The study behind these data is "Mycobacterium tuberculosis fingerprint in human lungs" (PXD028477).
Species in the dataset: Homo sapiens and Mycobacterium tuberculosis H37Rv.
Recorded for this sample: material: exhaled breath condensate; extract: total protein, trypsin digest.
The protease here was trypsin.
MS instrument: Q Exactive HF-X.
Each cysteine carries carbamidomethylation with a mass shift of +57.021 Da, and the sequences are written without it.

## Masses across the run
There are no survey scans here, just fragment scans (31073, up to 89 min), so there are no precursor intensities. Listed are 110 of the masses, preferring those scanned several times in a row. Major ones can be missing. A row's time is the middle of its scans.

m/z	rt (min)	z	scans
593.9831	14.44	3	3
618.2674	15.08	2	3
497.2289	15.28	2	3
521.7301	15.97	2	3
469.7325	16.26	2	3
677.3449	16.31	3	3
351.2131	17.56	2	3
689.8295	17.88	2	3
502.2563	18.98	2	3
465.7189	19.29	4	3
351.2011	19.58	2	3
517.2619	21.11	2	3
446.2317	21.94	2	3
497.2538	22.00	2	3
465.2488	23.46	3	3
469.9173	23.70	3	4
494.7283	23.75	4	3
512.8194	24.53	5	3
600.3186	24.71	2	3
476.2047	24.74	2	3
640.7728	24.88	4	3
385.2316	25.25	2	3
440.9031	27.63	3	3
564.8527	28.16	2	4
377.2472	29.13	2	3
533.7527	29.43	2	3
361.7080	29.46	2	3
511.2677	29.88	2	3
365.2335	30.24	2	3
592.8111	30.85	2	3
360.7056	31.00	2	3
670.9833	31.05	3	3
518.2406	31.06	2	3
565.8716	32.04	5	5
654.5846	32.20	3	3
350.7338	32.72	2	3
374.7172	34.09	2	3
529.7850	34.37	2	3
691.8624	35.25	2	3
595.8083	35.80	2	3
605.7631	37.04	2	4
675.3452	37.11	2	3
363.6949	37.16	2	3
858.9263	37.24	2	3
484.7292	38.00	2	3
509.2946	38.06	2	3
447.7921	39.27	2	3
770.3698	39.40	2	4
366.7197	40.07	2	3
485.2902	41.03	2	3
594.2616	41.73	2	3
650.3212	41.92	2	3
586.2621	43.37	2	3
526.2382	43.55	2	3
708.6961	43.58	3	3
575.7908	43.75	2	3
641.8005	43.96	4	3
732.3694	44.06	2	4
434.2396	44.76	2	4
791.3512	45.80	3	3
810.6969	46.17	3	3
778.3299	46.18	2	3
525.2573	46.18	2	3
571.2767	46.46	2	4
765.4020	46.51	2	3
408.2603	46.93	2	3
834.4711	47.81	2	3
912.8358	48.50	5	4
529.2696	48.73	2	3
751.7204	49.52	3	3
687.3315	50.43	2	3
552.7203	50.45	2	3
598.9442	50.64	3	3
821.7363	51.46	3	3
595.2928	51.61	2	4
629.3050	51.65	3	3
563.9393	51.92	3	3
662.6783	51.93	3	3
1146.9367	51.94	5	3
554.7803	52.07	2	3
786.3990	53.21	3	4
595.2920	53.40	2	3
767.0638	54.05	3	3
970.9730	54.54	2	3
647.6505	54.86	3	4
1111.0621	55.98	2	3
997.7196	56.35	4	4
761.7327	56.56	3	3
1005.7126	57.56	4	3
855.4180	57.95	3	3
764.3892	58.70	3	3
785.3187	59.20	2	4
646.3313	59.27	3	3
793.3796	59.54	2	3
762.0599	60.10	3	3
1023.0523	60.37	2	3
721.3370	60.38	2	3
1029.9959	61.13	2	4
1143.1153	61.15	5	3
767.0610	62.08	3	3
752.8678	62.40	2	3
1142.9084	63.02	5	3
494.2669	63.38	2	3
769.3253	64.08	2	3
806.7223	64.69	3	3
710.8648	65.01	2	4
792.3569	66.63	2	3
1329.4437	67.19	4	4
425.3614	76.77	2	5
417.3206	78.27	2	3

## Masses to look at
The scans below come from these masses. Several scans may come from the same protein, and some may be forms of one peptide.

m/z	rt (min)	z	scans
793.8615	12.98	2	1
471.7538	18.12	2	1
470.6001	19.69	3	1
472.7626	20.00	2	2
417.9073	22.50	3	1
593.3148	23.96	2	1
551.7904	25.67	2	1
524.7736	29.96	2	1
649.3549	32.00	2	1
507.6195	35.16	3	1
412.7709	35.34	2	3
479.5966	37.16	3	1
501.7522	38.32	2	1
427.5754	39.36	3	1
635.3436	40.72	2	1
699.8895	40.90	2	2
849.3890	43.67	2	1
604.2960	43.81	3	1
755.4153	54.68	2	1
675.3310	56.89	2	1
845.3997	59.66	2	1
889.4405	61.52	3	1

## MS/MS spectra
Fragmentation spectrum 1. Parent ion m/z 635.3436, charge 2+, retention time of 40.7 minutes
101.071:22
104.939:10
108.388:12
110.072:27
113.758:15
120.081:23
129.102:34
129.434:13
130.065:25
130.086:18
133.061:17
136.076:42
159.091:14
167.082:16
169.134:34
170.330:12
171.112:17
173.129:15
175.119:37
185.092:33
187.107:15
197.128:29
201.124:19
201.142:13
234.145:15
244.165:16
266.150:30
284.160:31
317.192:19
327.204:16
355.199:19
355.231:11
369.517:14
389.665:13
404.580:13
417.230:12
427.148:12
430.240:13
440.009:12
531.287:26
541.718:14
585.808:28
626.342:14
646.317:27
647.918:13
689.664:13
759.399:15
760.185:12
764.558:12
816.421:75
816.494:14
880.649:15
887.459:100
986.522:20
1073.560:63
Identified fragments:
175.119  y(1) +R
317.192  y(3) +AA
531.287  y(5) +VD
646.317  y(6) +D
759.399  y(7) +L
816.421  y(8) +G
887.459  y(9) +A
986.522  y(10) +V
1073.560  y(11) +S
585.808  y(12) 2+ +P
197.128  b(2) +VP
284.160  b(3) +S
266.150  b(3)-H2O
169.134  a(2)
626.342  precursor-H2O 2+
167.082  int PS-H2O
171.112  int VA
185.092  int PS
187.107  int SV
355.199  int PSVA
Interpretation: VPSVAGLDVDAAR
Assignment confidence: 99%
Source protein: Murein polymerase (ponA2, A0A5R1Z6W3, Mycobacterium tuberculosis)

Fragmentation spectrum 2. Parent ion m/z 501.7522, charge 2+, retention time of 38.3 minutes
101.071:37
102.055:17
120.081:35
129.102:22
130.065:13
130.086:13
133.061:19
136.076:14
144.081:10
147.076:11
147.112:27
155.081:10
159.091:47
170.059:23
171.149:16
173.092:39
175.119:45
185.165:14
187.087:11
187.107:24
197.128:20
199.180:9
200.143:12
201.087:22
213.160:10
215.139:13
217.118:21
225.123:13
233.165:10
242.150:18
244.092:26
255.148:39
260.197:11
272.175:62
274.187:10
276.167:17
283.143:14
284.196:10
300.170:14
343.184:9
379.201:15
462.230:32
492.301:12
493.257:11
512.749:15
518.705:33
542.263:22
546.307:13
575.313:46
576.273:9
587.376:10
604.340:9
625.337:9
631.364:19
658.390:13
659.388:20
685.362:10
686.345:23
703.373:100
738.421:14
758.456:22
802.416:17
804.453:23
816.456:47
Identified fragments:
147.112  y(1) +K
379.201  y(3) +TM
542.263  y(4) +Y
802.416  y(6) +FI
201.087  b(2) +AE
129.102  y(1)-H2O
130.086  y(1)-NH3
173.092  a(2)
102.055  Imm-E
120.081  Imm-F
136.076  Imm-Y
Interpretation: AEFIYTMK
Assignment confidence: 95%
Source protein: Energy-dependent translational throttle protein EttA (ettA, P9WQK3, Mycobacterium tuberculosis)

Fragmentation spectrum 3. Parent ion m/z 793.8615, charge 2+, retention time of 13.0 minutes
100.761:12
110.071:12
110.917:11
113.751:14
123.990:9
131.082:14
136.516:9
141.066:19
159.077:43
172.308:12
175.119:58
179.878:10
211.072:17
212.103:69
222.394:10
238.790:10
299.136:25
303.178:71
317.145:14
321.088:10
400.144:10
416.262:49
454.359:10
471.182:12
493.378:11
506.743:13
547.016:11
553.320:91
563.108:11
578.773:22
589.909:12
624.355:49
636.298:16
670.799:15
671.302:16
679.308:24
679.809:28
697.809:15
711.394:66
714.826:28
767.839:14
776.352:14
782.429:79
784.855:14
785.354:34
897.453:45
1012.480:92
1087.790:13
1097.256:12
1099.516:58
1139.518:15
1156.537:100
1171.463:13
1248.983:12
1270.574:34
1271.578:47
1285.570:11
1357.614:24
Identified fragments:
175.119  y(1) +R
303.178  y(2) +Q
416.262  y(3) +I
553.320  y(4) +H
624.355  y(5) +A
711.394  y(6) +S
782.429  y(7) +A
897.453  y(8) +D
1012.480  y(9) +D
506.743  y(9) 2+
1099.516  y(10) +S
1156.537  y(11) +G
578.773  y(11) 2+
1270.574  y(12) +N
1357.614  y(13) +S
679.308  y(13) 2+
714.826  y(14) 2+ +A
159.077  b(2) +AS
317.145  b(4) +AS
1171.463  b(13)
1139.518  y(11)-NH3
670.799  y(13)-NH3 2+
141.066  b(2)-H2O
212.103  b(3)-H2O
299.136  b(4)-H2O
471.182  b(6)-NH3
697.809  b(15)-H2O 2+
131.082  a(2)
784.855  precursor-H2O 2+
785.354  precursor-NH3 2+
110.071  Imm-H
671.302  y(13)-NH3 2+ 13C
679.809  y(13) 2+ 13C
1271.578  y(12) 13C
Interpretation: ASASNGSDDASAHIQR
Assignment confidence: 99%
Source protein: Carboxylesterase Culp1 (cut7, P9WP43, Mycobacterium tuberculosis)

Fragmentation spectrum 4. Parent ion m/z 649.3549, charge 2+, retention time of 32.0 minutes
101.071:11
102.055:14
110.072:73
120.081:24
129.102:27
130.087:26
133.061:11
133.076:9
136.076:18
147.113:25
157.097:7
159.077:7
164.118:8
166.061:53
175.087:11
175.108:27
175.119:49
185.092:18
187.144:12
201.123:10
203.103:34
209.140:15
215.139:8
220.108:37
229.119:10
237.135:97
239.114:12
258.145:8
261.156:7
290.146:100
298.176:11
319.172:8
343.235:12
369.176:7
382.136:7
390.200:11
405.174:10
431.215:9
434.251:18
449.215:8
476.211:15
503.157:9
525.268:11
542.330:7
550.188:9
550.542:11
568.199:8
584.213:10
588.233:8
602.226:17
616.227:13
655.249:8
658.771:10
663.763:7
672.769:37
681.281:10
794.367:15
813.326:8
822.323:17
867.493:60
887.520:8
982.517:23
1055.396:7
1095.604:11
Identified fragments:
147.113  y(1) +K
343.235  y(3) +PV
542.330  y(5) +QA
867.493  y(8) +PEV
434.251  y(8) 2+
982.517  y(9) +D
1095.604  y(10) +L
203.103  b(2) +TT
431.215  b(4) +LD
129.102  y(1)-H2O
130.087  y(1)-NH3
185.092  b(2)-H2O
298.176  b(3)-H2O
175.108  a(2)
525.268  int PEVQA
101.071  Imm-Q
102.055  Imm-E
Interpretation: TTLDPEVQAPVK
Assignment confidence: 99%
Source protein: Murein polymerase (ponA2, A0A5R1Z6W3, Mycobacterium tuberculosis)

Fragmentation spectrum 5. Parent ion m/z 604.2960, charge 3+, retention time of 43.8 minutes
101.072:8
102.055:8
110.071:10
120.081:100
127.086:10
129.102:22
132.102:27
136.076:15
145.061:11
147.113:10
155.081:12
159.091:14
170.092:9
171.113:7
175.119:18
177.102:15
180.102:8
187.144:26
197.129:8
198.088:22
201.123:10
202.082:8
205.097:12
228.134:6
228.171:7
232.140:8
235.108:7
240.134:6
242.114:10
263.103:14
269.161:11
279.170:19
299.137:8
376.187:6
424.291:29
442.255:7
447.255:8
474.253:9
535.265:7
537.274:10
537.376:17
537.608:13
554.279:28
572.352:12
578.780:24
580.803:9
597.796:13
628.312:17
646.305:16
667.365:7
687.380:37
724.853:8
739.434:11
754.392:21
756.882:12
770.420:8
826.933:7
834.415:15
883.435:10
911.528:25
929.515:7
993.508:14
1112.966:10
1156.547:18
Identified fragments:
175.119  y(1) +R
232.140  y(2) +G
554.279  y(5) +GHQ
667.365  y(6) +L
754.392  y(7) +S
883.435  y(8) +E
535.265  y(9) 2+ +W
1156.547  y(10) +S
578.780  y(10) 2+
628.312  y(11) 2+ +V
756.882  y(14) 2+ +GSL
537.274  y(15) 3+ +P
145.061  b(2) +SG
202.082  b(3) +G
299.137  b(4) +P
242.114  int PGS
101.072  Imm-Q
102.055  Imm-E
110.071  Imm-H
159.091  Imm-W
537.608  y(15) 3+ 13C
Interpretation: SGGPGSLVSWESLGHQGR
Assignment confidence: 90%
Source protein: Conserved protein (Rv1069c, O53417, Mycobacterium tuberculosis)

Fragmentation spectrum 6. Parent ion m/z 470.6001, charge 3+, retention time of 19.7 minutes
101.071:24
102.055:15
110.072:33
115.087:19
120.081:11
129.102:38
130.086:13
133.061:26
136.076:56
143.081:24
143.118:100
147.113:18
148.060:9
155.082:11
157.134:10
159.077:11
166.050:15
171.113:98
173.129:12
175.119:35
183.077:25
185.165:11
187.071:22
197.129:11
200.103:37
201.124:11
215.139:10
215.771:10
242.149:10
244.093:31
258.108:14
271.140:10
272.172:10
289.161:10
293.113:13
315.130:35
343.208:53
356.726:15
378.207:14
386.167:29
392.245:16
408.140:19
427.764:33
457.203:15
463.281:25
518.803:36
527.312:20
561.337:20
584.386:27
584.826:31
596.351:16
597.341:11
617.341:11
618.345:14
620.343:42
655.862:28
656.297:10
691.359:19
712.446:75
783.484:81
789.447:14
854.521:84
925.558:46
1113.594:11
Identified fragments:
175.119  y(1) +R
343.208  y(3) +PA
584.386  y(5) +LK
712.446  y(7) +GA
356.726  y(7) 2+
783.484  y(8) +A
392.245  y(8) 2+
854.521  y(9) +A
427.764  y(9) 2+
925.558  y(10) +A
463.281  y(10) 2+
527.312  y(11) 2+ +Q
584.826  y(12) 2+ +D
620.343  y(13) 2+ +A
655.862  y(14) 2+ +A
171.113  b(2) +VA
242.149  b(3) +A
618.345  b(14) 2+
518.803  y(11)-NH3 2+
143.118  a(2)
115.087  int AA-CO
143.081  int AA
159.077  int AD-CO
187.071  int AD
200.103  int QA
244.093  int DQ
258.108  int AAD
271.140  int QAA
315.130  int ADQ
386.167  int AADQ
101.071  Imm-Q
Interpretation: VAADQAAAGALKPAR
Assignment confidence: 99%
Source protein: Probable fatty-acid-CoA ligase FadD36 (Fatty-acid-CoA synthetase) (Fatty-acid-CoA synthase) (fadD36, O05295, Mycobacterium tuberculosis)

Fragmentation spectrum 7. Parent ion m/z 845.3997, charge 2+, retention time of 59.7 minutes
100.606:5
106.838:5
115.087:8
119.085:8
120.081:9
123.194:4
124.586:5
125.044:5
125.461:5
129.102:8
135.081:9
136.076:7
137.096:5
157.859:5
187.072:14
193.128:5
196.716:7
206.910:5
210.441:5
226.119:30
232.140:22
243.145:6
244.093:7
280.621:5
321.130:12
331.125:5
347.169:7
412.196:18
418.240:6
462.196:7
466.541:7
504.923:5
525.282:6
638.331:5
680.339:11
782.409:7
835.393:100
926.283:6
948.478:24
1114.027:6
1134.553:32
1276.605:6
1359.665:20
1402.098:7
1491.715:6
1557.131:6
Identified fragments:
232.140  y(2) +GR
347.169  y(3) +D
462.196  y(4) +D
835.393  y(7) +PIY
948.478  y(8) +L
1134.553  y(9) +W
1359.665  y(11) +PQ
680.339  y(11) 2+
187.072  b(2) +DA
244.093  b(3) +G
331.125  b(4) +S
226.119  int PQ
412.196  int PQW
525.282  int PQWL
136.076  Imm-Y
Interpretation: DAGSPQWLPIYDDGR
Assignment confidence: 99%
Source protein: Conserved protein (Rv1069c, O53417, Mycobacterium tuberculosis)

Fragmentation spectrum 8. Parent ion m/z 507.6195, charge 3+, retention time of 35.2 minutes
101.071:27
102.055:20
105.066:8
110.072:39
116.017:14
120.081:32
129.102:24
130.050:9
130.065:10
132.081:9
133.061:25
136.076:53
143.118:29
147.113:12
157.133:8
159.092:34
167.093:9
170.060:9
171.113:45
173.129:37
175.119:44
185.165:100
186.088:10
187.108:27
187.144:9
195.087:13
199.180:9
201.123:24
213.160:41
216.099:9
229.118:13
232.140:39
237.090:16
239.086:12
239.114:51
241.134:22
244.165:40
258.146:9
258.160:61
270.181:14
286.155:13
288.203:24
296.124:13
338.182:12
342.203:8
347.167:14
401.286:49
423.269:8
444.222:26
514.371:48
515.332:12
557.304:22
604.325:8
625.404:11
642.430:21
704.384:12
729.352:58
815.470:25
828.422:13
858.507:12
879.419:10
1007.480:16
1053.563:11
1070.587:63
Identified fragments:
175.119  y(1) +R
288.203  y(2) +L
401.286  y(3) +L
514.371  y(4) +L
642.430  y(5) +Q
858.507  y(7) +SE
1070.587  y(9) +PD
604.325  y(10) 2+ +H
704.384  y(12) 2+ +VT
213.160  b(2) +LV
879.419  b(8)
1007.480  b(9) +Q
625.404  y(5)-NH3
1053.563  y(9)-NH3
185.165  a(2)
338.182  int VTH
101.071  Imm-Q
102.055  Imm-E
110.072  Imm-H
Interpretation: LVTHPDSEQLLLR
Assignment confidence: 99%
Source protein: Probable conserved integral membrane transport protein (kefB, L7N665, Mycobacterium tuberculosis)

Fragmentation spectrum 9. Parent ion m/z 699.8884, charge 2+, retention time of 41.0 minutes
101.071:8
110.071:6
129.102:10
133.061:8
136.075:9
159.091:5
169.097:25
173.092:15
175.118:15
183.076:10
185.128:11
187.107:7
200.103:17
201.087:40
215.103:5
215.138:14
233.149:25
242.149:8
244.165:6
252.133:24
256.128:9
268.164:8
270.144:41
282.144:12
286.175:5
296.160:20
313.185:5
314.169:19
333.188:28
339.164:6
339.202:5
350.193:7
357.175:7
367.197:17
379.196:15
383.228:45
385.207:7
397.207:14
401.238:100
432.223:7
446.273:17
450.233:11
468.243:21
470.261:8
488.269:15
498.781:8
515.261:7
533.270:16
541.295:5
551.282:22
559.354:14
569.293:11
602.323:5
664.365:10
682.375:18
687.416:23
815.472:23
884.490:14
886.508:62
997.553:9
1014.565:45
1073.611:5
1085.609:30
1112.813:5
Identified fragments:
175.118  y(1) +R
333.188  y(3) +SA
446.273  y(4) +I
559.354  y(5) +I
687.416  y(6) +Q
815.472  y(7) +Q
886.508  y(8) +A
1014.565  y(9) +Q
1085.609  y(10) +A
201.087  b(2) +EA
314.169  b(3) +L
385.207  b(4) +A
997.553  y(9)-NH3
498.781  y(9)-H2O 2+
183.076  b(2)-H2O
296.160  b(3)-H2O
367.197  b(4)-H2O
173.092  a(2)
286.175  a(3)
313.185  int LAQ
101.071  Imm-Q
Interpretation: EALAQAQQIISAR
Assignment confidence: 99%
Source protein: Protein translocase subunit SecD (secD, P9WGP1, Mycobacterium tuberculosis)

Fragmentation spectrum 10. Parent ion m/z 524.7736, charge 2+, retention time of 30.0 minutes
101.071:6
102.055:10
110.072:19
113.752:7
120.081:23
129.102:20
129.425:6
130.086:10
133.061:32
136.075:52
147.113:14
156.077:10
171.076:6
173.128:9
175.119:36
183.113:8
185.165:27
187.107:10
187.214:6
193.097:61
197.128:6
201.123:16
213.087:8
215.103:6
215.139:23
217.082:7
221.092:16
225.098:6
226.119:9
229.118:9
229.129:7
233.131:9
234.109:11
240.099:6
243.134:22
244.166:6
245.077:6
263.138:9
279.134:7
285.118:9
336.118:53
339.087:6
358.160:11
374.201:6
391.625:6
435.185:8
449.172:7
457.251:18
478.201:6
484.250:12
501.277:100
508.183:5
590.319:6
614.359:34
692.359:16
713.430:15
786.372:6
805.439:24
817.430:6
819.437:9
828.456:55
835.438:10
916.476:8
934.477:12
Identified fragments:
175.119  y(1) +R
501.277  y(4) +PQT
614.359  y(5) +L
713.430  y(6) +V
828.456  y(7) +D
221.092  b(2) +GY
336.118  b(3) +D
435.185  b(4) +V
484.250  y(4)-NH3
193.097  a(2)
187.107  int DV-CO
215.103  int DV
226.119  int PQ
101.071  Imm-Q
136.075  Imm-Y
Interpretation: GYDVLPQTR
Assignment confidence: 99%
Source protein: Conserved protein (Rv1069c, O53417, Mycobacterium tuberculosis)

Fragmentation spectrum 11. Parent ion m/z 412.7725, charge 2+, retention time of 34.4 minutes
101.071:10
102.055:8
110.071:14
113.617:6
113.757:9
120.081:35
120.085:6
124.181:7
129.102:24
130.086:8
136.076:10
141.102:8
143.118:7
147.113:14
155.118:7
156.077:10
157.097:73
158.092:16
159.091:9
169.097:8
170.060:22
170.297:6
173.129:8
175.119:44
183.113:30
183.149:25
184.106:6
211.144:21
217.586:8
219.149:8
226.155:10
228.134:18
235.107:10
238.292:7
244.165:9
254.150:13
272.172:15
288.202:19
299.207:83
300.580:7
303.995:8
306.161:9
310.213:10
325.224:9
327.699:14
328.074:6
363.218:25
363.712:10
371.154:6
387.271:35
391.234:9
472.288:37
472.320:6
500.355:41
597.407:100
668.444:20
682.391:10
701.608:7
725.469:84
Identified fragments:
175.119  y(1) +R
288.202  y(2) +L
387.271  y(3) +V
500.355  y(4) +L
597.407  y(5) +P
299.207  y(5) 2+
668.444  y(6) +A
725.469  y(7) +G
157.097  b(2) +VG
228.134  b(3) +A
158.092  y(1)-NH3
129.102  a(2)
141.102  int AP-CO
169.097  int AP
183.149  int PL-CO
211.144  int PL
310.213  int PLV
Interpretation: VGAPLVLR
Assignment confidence: 99%
Source protein: Homoserine dehydrogenase (hom, P9WPX1, Mycobacterium tuberculosis)

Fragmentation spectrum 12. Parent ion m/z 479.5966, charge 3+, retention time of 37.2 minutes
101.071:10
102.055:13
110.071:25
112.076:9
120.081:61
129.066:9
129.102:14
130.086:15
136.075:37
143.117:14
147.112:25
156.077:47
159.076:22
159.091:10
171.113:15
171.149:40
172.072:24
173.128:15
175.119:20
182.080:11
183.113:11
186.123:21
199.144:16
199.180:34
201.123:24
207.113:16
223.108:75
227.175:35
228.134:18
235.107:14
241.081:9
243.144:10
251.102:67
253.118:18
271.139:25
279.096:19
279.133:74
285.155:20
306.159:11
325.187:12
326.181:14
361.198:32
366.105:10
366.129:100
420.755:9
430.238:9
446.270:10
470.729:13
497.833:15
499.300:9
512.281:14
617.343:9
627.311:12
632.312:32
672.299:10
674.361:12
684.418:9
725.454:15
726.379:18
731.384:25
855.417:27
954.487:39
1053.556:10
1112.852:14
Identified fragments:
147.112  y(1) +K
512.281  y(4) +HLD
627.311  y(5) +D
726.379  y(6) +V
855.417  y(7) +E
954.487  y(8) +V
1053.556  y(9) +V
171.113  b(2) +LG
285.155  b(3) +N
129.102  y(1)-H2O
130.086  y(1)-NH3
143.117  a(2)
102.055  Imm-E
110.071  Imm-H
Interpretation: LGNVVVEVDHLDK
Assignment confidence: 99%
Source protein: Energy-dependent translational throttle protein EttA (ettA, P9WQK3, Mycobacterium tuberculosis)

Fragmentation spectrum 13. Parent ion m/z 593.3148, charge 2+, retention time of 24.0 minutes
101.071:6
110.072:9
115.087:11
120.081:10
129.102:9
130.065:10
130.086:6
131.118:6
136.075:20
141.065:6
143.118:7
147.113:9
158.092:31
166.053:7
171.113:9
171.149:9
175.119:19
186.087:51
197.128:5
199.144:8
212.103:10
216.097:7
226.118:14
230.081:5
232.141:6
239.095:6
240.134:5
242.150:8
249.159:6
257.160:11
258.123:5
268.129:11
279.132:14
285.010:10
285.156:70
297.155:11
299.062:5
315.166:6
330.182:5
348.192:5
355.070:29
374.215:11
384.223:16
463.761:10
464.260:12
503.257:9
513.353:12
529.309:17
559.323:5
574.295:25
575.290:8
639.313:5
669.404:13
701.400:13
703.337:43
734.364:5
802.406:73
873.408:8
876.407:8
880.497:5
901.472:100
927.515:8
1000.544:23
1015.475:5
Identified fragments:
175.119  y(1) +R
232.141  y(2) +G
374.215  y(4) +AA
503.257  y(5) +E
574.295  y(6) +A
703.337  y(7) +E
802.406  y(8) +V
901.472  y(9) +V
1000.544  y(10) +V
186.087  b(2) +NA
285.156  b(3) +V
384.223  b(4) +V
268.129  b(3)-NH3
158.092  a(2)
257.160  a(3)
143.118  int AV-CO
171.113  int AV
171.149  int VV-CO
199.144  int VV
Interpretation: NAVVVEAEAAGR
Assignment confidence: 99%
Source protein: Homoserine dehydrogenase (hom, P9WPX1, Mycobacterium tuberculosis)

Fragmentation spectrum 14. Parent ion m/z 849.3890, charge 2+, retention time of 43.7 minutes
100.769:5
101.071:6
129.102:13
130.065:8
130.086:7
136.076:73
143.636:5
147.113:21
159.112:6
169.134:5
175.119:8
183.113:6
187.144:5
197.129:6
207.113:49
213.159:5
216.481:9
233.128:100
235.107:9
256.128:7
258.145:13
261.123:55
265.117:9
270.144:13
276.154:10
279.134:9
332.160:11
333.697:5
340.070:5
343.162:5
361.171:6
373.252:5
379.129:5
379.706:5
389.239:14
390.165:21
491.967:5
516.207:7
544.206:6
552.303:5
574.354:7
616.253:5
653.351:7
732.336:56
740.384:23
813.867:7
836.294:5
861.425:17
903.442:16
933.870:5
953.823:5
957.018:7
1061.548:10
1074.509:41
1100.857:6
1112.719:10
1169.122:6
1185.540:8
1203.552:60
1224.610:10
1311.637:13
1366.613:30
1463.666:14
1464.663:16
Identified fragments:
147.113  y(1) +K
276.154  y(2) +E
389.239  y(3) +L
552.303  y(4) +Y
653.351  y(5) +T
740.384  y(6) +S
903.442  y(7) +Y
1074.509  y(9) +GN
1203.552  y(10) +E
1366.613  y(11) +Y
1463.666  y(12) +P
732.336  y(12) 2+
813.867  y(13) 2+ +Y
235.107  b(2) +AY
332.160  b(3) +P
129.102  y(1)-H2O
130.086  y(1)-NH3
258.145  y(2)-H2O
1185.540  y(10)-H2O
207.113  a(2)
233.128  int YP-CO
261.123  int YP
265.117  int TY
390.165  int PYE
136.076  Imm-Y
1464.663  y(12) 13C
Interpretation: AYPYEGNYSTYLEK
Assignment confidence: 99%
Source protein: Energy-dependent translational throttle protein EttA (ettA, P9WQK3, Mycobacterium tuberculosis)
Likely also present: ISSVSYSIGDDSQLVK, 2+, precursor 849.43. Ions: y(5) 574.354, y(8) 861.425, y(10) 1061.548, y(11) 1224.610, y(12) 1311.637

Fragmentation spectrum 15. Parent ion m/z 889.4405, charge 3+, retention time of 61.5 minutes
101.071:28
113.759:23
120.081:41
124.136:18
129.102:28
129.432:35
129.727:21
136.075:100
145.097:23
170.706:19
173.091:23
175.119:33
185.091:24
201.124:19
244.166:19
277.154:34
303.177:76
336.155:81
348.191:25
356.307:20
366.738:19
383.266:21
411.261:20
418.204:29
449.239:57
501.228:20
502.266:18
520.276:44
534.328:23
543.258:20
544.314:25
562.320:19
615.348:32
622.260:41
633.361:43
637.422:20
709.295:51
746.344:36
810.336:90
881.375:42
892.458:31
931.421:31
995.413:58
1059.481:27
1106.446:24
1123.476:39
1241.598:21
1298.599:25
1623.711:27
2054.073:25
Identified fragments:
175.119  y(1) +R
303.177  y(2) +Q
418.204  y(3) +D
622.260  y(5) +GM(ox)
709.295  y(6) +S
810.336  y(7) +T
881.375  y(8) +A
995.413  y(9) +N
1123.476  y(10) +Q
1623.711  y(15)
173.091  b(2) +TA
336.155  b(3) +Y
449.239  b(4) +L
562.320  b(5) +L
633.361  b(6) +A
746.344  y(7)-CH4SO
931.421  y(9)-CH4SO
1059.481  y(10)-CH4SO
1106.446  y(10)-NH3
544.314  b(5)-H2O
615.348  b(6)-H2O
145.097  a(2)
534.328  a(5)
185.091  int PS
201.124  int SI
277.154  int YL
348.191  int AYL
411.261  int PSII
101.071  Imm-Q
136.075  Imm-Y
Interpretation: TAYLLAPSIISGDQIQNATSGM(ox)DQR
Assignment confidence: 99%
Source protein: Protein translocase subunit SecD (secD, P9WGP1, Mycobacterium tuberculosis)

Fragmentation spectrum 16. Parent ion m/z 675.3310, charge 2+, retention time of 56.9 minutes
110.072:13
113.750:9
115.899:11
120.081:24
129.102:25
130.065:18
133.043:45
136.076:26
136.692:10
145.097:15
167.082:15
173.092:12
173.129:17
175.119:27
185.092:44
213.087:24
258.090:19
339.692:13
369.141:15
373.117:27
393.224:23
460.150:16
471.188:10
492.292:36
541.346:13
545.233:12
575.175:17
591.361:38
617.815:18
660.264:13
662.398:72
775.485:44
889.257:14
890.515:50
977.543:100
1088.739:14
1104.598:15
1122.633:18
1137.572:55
Identified fragments:
175.119  y(1) +R
393.224  y(3) +FA
492.292  y(4) +V
591.361  y(5) +V
662.398  y(6) +A
775.485  y(7) +I
890.515  y(8) +D
977.543  y(9) +S
1137.572  y(10) +C
617.815  y(11) 2+ +P
213.087  b(2) +DP
373.117  b(3) +C
460.150  b(4) +S
575.175  b(5) +D
185.092  a(2)
258.090  int PC
120.081  Imm-F
133.043  Imm-C(cam)
Interpretation: DPCSDIAVVFAR
Assignment confidence: 99%
Source protein: Carboxylesterase Culp1 (cut7, P9WP43, Mycobacterium tuberculosis)

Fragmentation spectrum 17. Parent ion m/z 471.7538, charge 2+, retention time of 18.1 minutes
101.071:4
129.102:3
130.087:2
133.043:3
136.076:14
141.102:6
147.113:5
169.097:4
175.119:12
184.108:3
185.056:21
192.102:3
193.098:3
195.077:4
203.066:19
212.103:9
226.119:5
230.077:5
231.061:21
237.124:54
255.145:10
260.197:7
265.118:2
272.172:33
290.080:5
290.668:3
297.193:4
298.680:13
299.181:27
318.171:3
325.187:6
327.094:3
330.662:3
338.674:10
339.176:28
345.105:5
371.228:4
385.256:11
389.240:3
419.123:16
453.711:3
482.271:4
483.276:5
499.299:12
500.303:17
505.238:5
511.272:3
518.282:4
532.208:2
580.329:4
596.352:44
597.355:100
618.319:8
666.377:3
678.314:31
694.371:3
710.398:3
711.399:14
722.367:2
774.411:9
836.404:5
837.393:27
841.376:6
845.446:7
Identified fragments:
175.119  y(1) +R
505.238  y(5)
618.319  y(6) +L
774.411  y(8) +GV
845.446  y(9) +A
169.097  b(2) +PA
226.119  b(3) +G
325.187  b(4) +V
141.102  a(2)
297.193  a(4)
Interpretation: PAGVLSGGER
Assignment confidence: 85%
Source protein: Energy-dependent translational throttle protein EttA (ettA, P9WQK3, Mycobacterium tuberculosis)

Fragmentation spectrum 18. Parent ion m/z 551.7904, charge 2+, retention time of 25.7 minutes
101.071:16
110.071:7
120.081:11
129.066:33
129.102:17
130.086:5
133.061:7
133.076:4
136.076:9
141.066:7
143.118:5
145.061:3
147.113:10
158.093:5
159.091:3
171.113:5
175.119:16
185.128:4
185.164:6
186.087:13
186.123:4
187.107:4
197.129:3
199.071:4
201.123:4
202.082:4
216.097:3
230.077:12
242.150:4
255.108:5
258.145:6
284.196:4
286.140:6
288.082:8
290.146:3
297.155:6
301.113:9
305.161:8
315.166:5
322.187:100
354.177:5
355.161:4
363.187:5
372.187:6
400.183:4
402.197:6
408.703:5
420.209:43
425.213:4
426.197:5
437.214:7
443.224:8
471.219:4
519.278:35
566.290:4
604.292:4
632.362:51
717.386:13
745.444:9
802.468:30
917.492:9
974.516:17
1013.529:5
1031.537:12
Identified fragments: no ion series assigned
Interpretation: not identified

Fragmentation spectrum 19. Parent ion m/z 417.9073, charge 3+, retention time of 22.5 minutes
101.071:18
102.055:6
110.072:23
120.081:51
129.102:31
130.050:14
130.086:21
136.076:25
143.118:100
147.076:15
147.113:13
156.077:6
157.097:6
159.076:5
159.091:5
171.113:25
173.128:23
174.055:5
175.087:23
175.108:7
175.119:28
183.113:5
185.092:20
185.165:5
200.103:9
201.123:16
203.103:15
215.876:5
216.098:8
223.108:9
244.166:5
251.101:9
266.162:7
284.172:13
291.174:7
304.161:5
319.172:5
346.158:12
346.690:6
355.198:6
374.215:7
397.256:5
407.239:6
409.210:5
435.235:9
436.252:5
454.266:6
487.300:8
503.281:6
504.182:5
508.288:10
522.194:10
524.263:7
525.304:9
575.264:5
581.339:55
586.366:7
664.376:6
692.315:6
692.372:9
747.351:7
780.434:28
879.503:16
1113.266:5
Identified fragments:
147.113  y(1) +K
284.172  y(2) +H
397.256  y(3) +L
581.339  y(5) +PS
291.174  y(5) 2+
780.434  y(7) +AQ
879.503  y(8) +V
171.113  b(2) +GL
129.102  y(1)-H2O
130.086  y(1)-NH3
266.162  y(2)-H2O
692.372  y(6)-NH3
346.690  y(6)-NH3 2+
454.266  b(5)-H2O
525.304  b(6)-H2O
143.118  a(2)
244.166  a(3)
157.097  int PS-CO
173.128  int TV-CO
175.108  int TT-CO
183.113  int TV-H2O
185.092  int PS
200.103  int AQ
201.123  int TV
203.103  int TT
435.235  int PSLH
101.071  Imm-Q
110.072  Imm-H
Interpretation: GLTTVAQPSLHK
Assignment confidence: 99%
Source protein: HTH-type transcriptional regulator Rv3575c (Rv3575c, P96857, Mycobacterium tuberculosis)

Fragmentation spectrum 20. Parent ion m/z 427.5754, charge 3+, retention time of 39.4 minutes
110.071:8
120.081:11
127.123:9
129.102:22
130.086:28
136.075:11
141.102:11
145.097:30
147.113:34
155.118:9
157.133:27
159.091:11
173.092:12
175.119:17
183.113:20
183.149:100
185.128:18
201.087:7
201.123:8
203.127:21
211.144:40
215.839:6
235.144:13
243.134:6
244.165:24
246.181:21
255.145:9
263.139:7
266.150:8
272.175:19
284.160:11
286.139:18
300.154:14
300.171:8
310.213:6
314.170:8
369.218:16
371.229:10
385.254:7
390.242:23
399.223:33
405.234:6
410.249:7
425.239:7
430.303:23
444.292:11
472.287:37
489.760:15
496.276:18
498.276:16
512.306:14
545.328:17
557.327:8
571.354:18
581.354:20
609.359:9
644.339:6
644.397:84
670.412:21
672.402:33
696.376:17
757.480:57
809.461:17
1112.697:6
Identified fragments:
175.119  y(1) +R
444.292  y(4) +GVI
581.354  y(5) +H
696.376  y(6) +D
809.461  y(7) +I
405.234  y(7) 2+
498.276  y(8) 2+ +W
173.092  b(2) +TA
489.760  y(8)-NH3 2+
145.097  a(2)
110.071  Imm-H
159.091  Imm-W
Interpretation: TAIWIDHGVIR
Assignment confidence: 99%
Source protein: Probable O-antigen/lipopolysaccharide transport ATP-binding protein ABC transporter RfbE (rfbE, P72047, Mycobacterium tuberculosis)

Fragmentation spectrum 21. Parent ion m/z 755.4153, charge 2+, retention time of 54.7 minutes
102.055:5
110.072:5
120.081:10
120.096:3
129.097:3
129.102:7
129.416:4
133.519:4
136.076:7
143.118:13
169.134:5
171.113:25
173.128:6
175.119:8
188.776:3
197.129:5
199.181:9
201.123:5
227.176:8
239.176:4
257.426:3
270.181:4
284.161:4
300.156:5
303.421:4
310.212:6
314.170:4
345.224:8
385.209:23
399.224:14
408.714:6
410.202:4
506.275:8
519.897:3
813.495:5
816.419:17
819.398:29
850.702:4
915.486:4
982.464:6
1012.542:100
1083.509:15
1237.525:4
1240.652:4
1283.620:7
Identified fragments:
175.119  y(1) +R
345.224  y(3) +LG
816.419  y(8)
408.714  y(8) 2+
915.486  y(9) +V
1012.542  y(10) +P
1240.652  y(12) +DI
171.113  b(2) +AV
270.181  b(3) +V
385.209  b(4) +D
143.118  a(2)
169.134  int PV-CO
197.129  int PV
300.156  int ADL
310.212  int IPV
314.170  int VVD
Interpretation: AVVDIPVPTSADLGR
Assignment confidence: 99%
Source protein: Possible conserved transmembrane protein (Rv3104c, O05781, Mycobacterium tuberculosis)

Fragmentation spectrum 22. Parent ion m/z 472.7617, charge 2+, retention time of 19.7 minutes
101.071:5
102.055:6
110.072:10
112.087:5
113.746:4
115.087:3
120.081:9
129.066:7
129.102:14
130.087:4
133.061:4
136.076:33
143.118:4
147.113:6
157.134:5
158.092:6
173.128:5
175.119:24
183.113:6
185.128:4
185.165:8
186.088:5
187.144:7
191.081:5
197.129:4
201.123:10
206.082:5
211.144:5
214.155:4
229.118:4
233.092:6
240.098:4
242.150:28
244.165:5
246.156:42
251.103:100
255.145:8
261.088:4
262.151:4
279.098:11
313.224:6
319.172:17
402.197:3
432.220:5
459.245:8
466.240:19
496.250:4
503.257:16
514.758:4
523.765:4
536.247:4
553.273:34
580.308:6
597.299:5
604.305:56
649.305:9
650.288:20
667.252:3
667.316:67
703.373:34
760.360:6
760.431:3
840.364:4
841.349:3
Identified fragments:
175.119  y(1) +R
246.156  y(2) +A
432.220  y(4) +AD
503.257  y(5) +A
604.305  y(6) +T
703.373  y(7) +V
129.066  b(2) +AG
242.150  b(3) +I
158.092  y(1)-NH3
101.071  a(2)
214.155  a(3)
112.087  Imm-R-NH3
Interpretation: AGIVTAADAR
Assignment confidence: 99%
Source protein: Possible conserved transmembrane protein (Rv3104c, O05781, Mycobacterium tuberculosis)
Likely also present: DYNSFGSR, 2+, precursor 473.21. Ions: y(2) 262.151, b(2) 279.098, y(3) 319.172, y(4) 466.240, y(5) 553.273, y(6) 667.316

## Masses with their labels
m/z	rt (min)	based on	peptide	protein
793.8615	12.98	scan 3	ASASNGSDDASAHIQR	cut7
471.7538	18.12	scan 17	PAGVLSGGER	ettA
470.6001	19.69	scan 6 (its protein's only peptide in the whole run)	VAADQAAAGALKPAR	fadD36 (rests on one peptide)
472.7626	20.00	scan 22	AGIVTAADAR	Possible conserved transmembrane protein (O05781)
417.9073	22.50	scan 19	GLTTVAQPSLHK	Rv3575c
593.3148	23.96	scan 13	NAVVVEAEAAGR	hom
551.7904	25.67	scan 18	unknown	-
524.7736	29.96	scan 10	GYDVLPQTR	Conserved protein (O53417)
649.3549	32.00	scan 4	TTLDPEVQAPVK	ponA2
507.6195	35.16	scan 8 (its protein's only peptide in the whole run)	LVTHPDSEQLLLR	kefB (rests on one peptide)
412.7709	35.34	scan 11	VGAPLVLR	hom
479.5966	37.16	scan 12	LGNVVVEVDHLDK	ettA
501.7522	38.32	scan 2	AEFIYTMK	ettA
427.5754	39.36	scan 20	TAIWIDHGVIR	rfbE
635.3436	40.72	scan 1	VPSVAGLDVDAAR	ponA2
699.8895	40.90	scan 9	EALAQAQQIISAR	secD
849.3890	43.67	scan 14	AYPYEGNYSTYLEK	ettA
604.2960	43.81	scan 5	SGGPGSLVSWESLGHQGR	Conserved protein (O53417)
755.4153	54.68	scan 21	AVVDIPVPTSADLGR	Possible conserved transmembrane protein (O05781)
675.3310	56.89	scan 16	DPCSDIAVVFAR	cut7
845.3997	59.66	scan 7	DAGSPQWLPIYDDGR	Conserved protein (O53417)
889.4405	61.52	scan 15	TAYLLAPSIISGDQIQNATSGM(ox)DQR	secD

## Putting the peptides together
- Scans 1 and 4: 2 peptides of Murein polymerase (ponA2, A0A5R1Z6W3, Mycobacterium tuberculosis). These scans cover residues 324-335 and 703-715 of its 810 residues.
- Scans 2, 12, 14 and 17: 4 peptides of Energy-dependent translational throttle protein EttA (ettA, P9WQK3, Mycobacterium tuberculosis). These scans cover residues 2-9, 234-247, 317-329 and 439-448 of its 558 residues.
- Scans 3 and 16: 2 peptides of Carboxylesterase Culp1 (cut7, P9WP43, Mycobacterium tuberculosis). These scans cover residues 33-44 and 87-102 of its 217 residues.
- Scans 5, 7 and 10: 3 peptides of Conserved protein (Rv1069c, O53417, Mycobacterium tuberculosis). These scans cover residues 246-263, 446-460 and 513-521 of its 587 residues.
- Scans 9 and 15: 2 peptides of Protein translocase subunit SecD (secD, P9WGP1, Mycobacterium tuberculosis). These scans cover residues 65-77 and 259-283 of its 573 residues.
- Scans 11 and 13: 2 peptides of Homoserine dehydrogenase (hom, P9WPX1, Mycobacterium tuberculosis). These scans cover residues 37-44 and 289-300 of its 441 residues.
- Scans 21 and 22: 2 peptides of Possible conserved transmembrane protein (Rv3104c, O05781, Mycobacterium tuberculosis). These scans cover residues 206-220 and 290-299 of its 308 residues.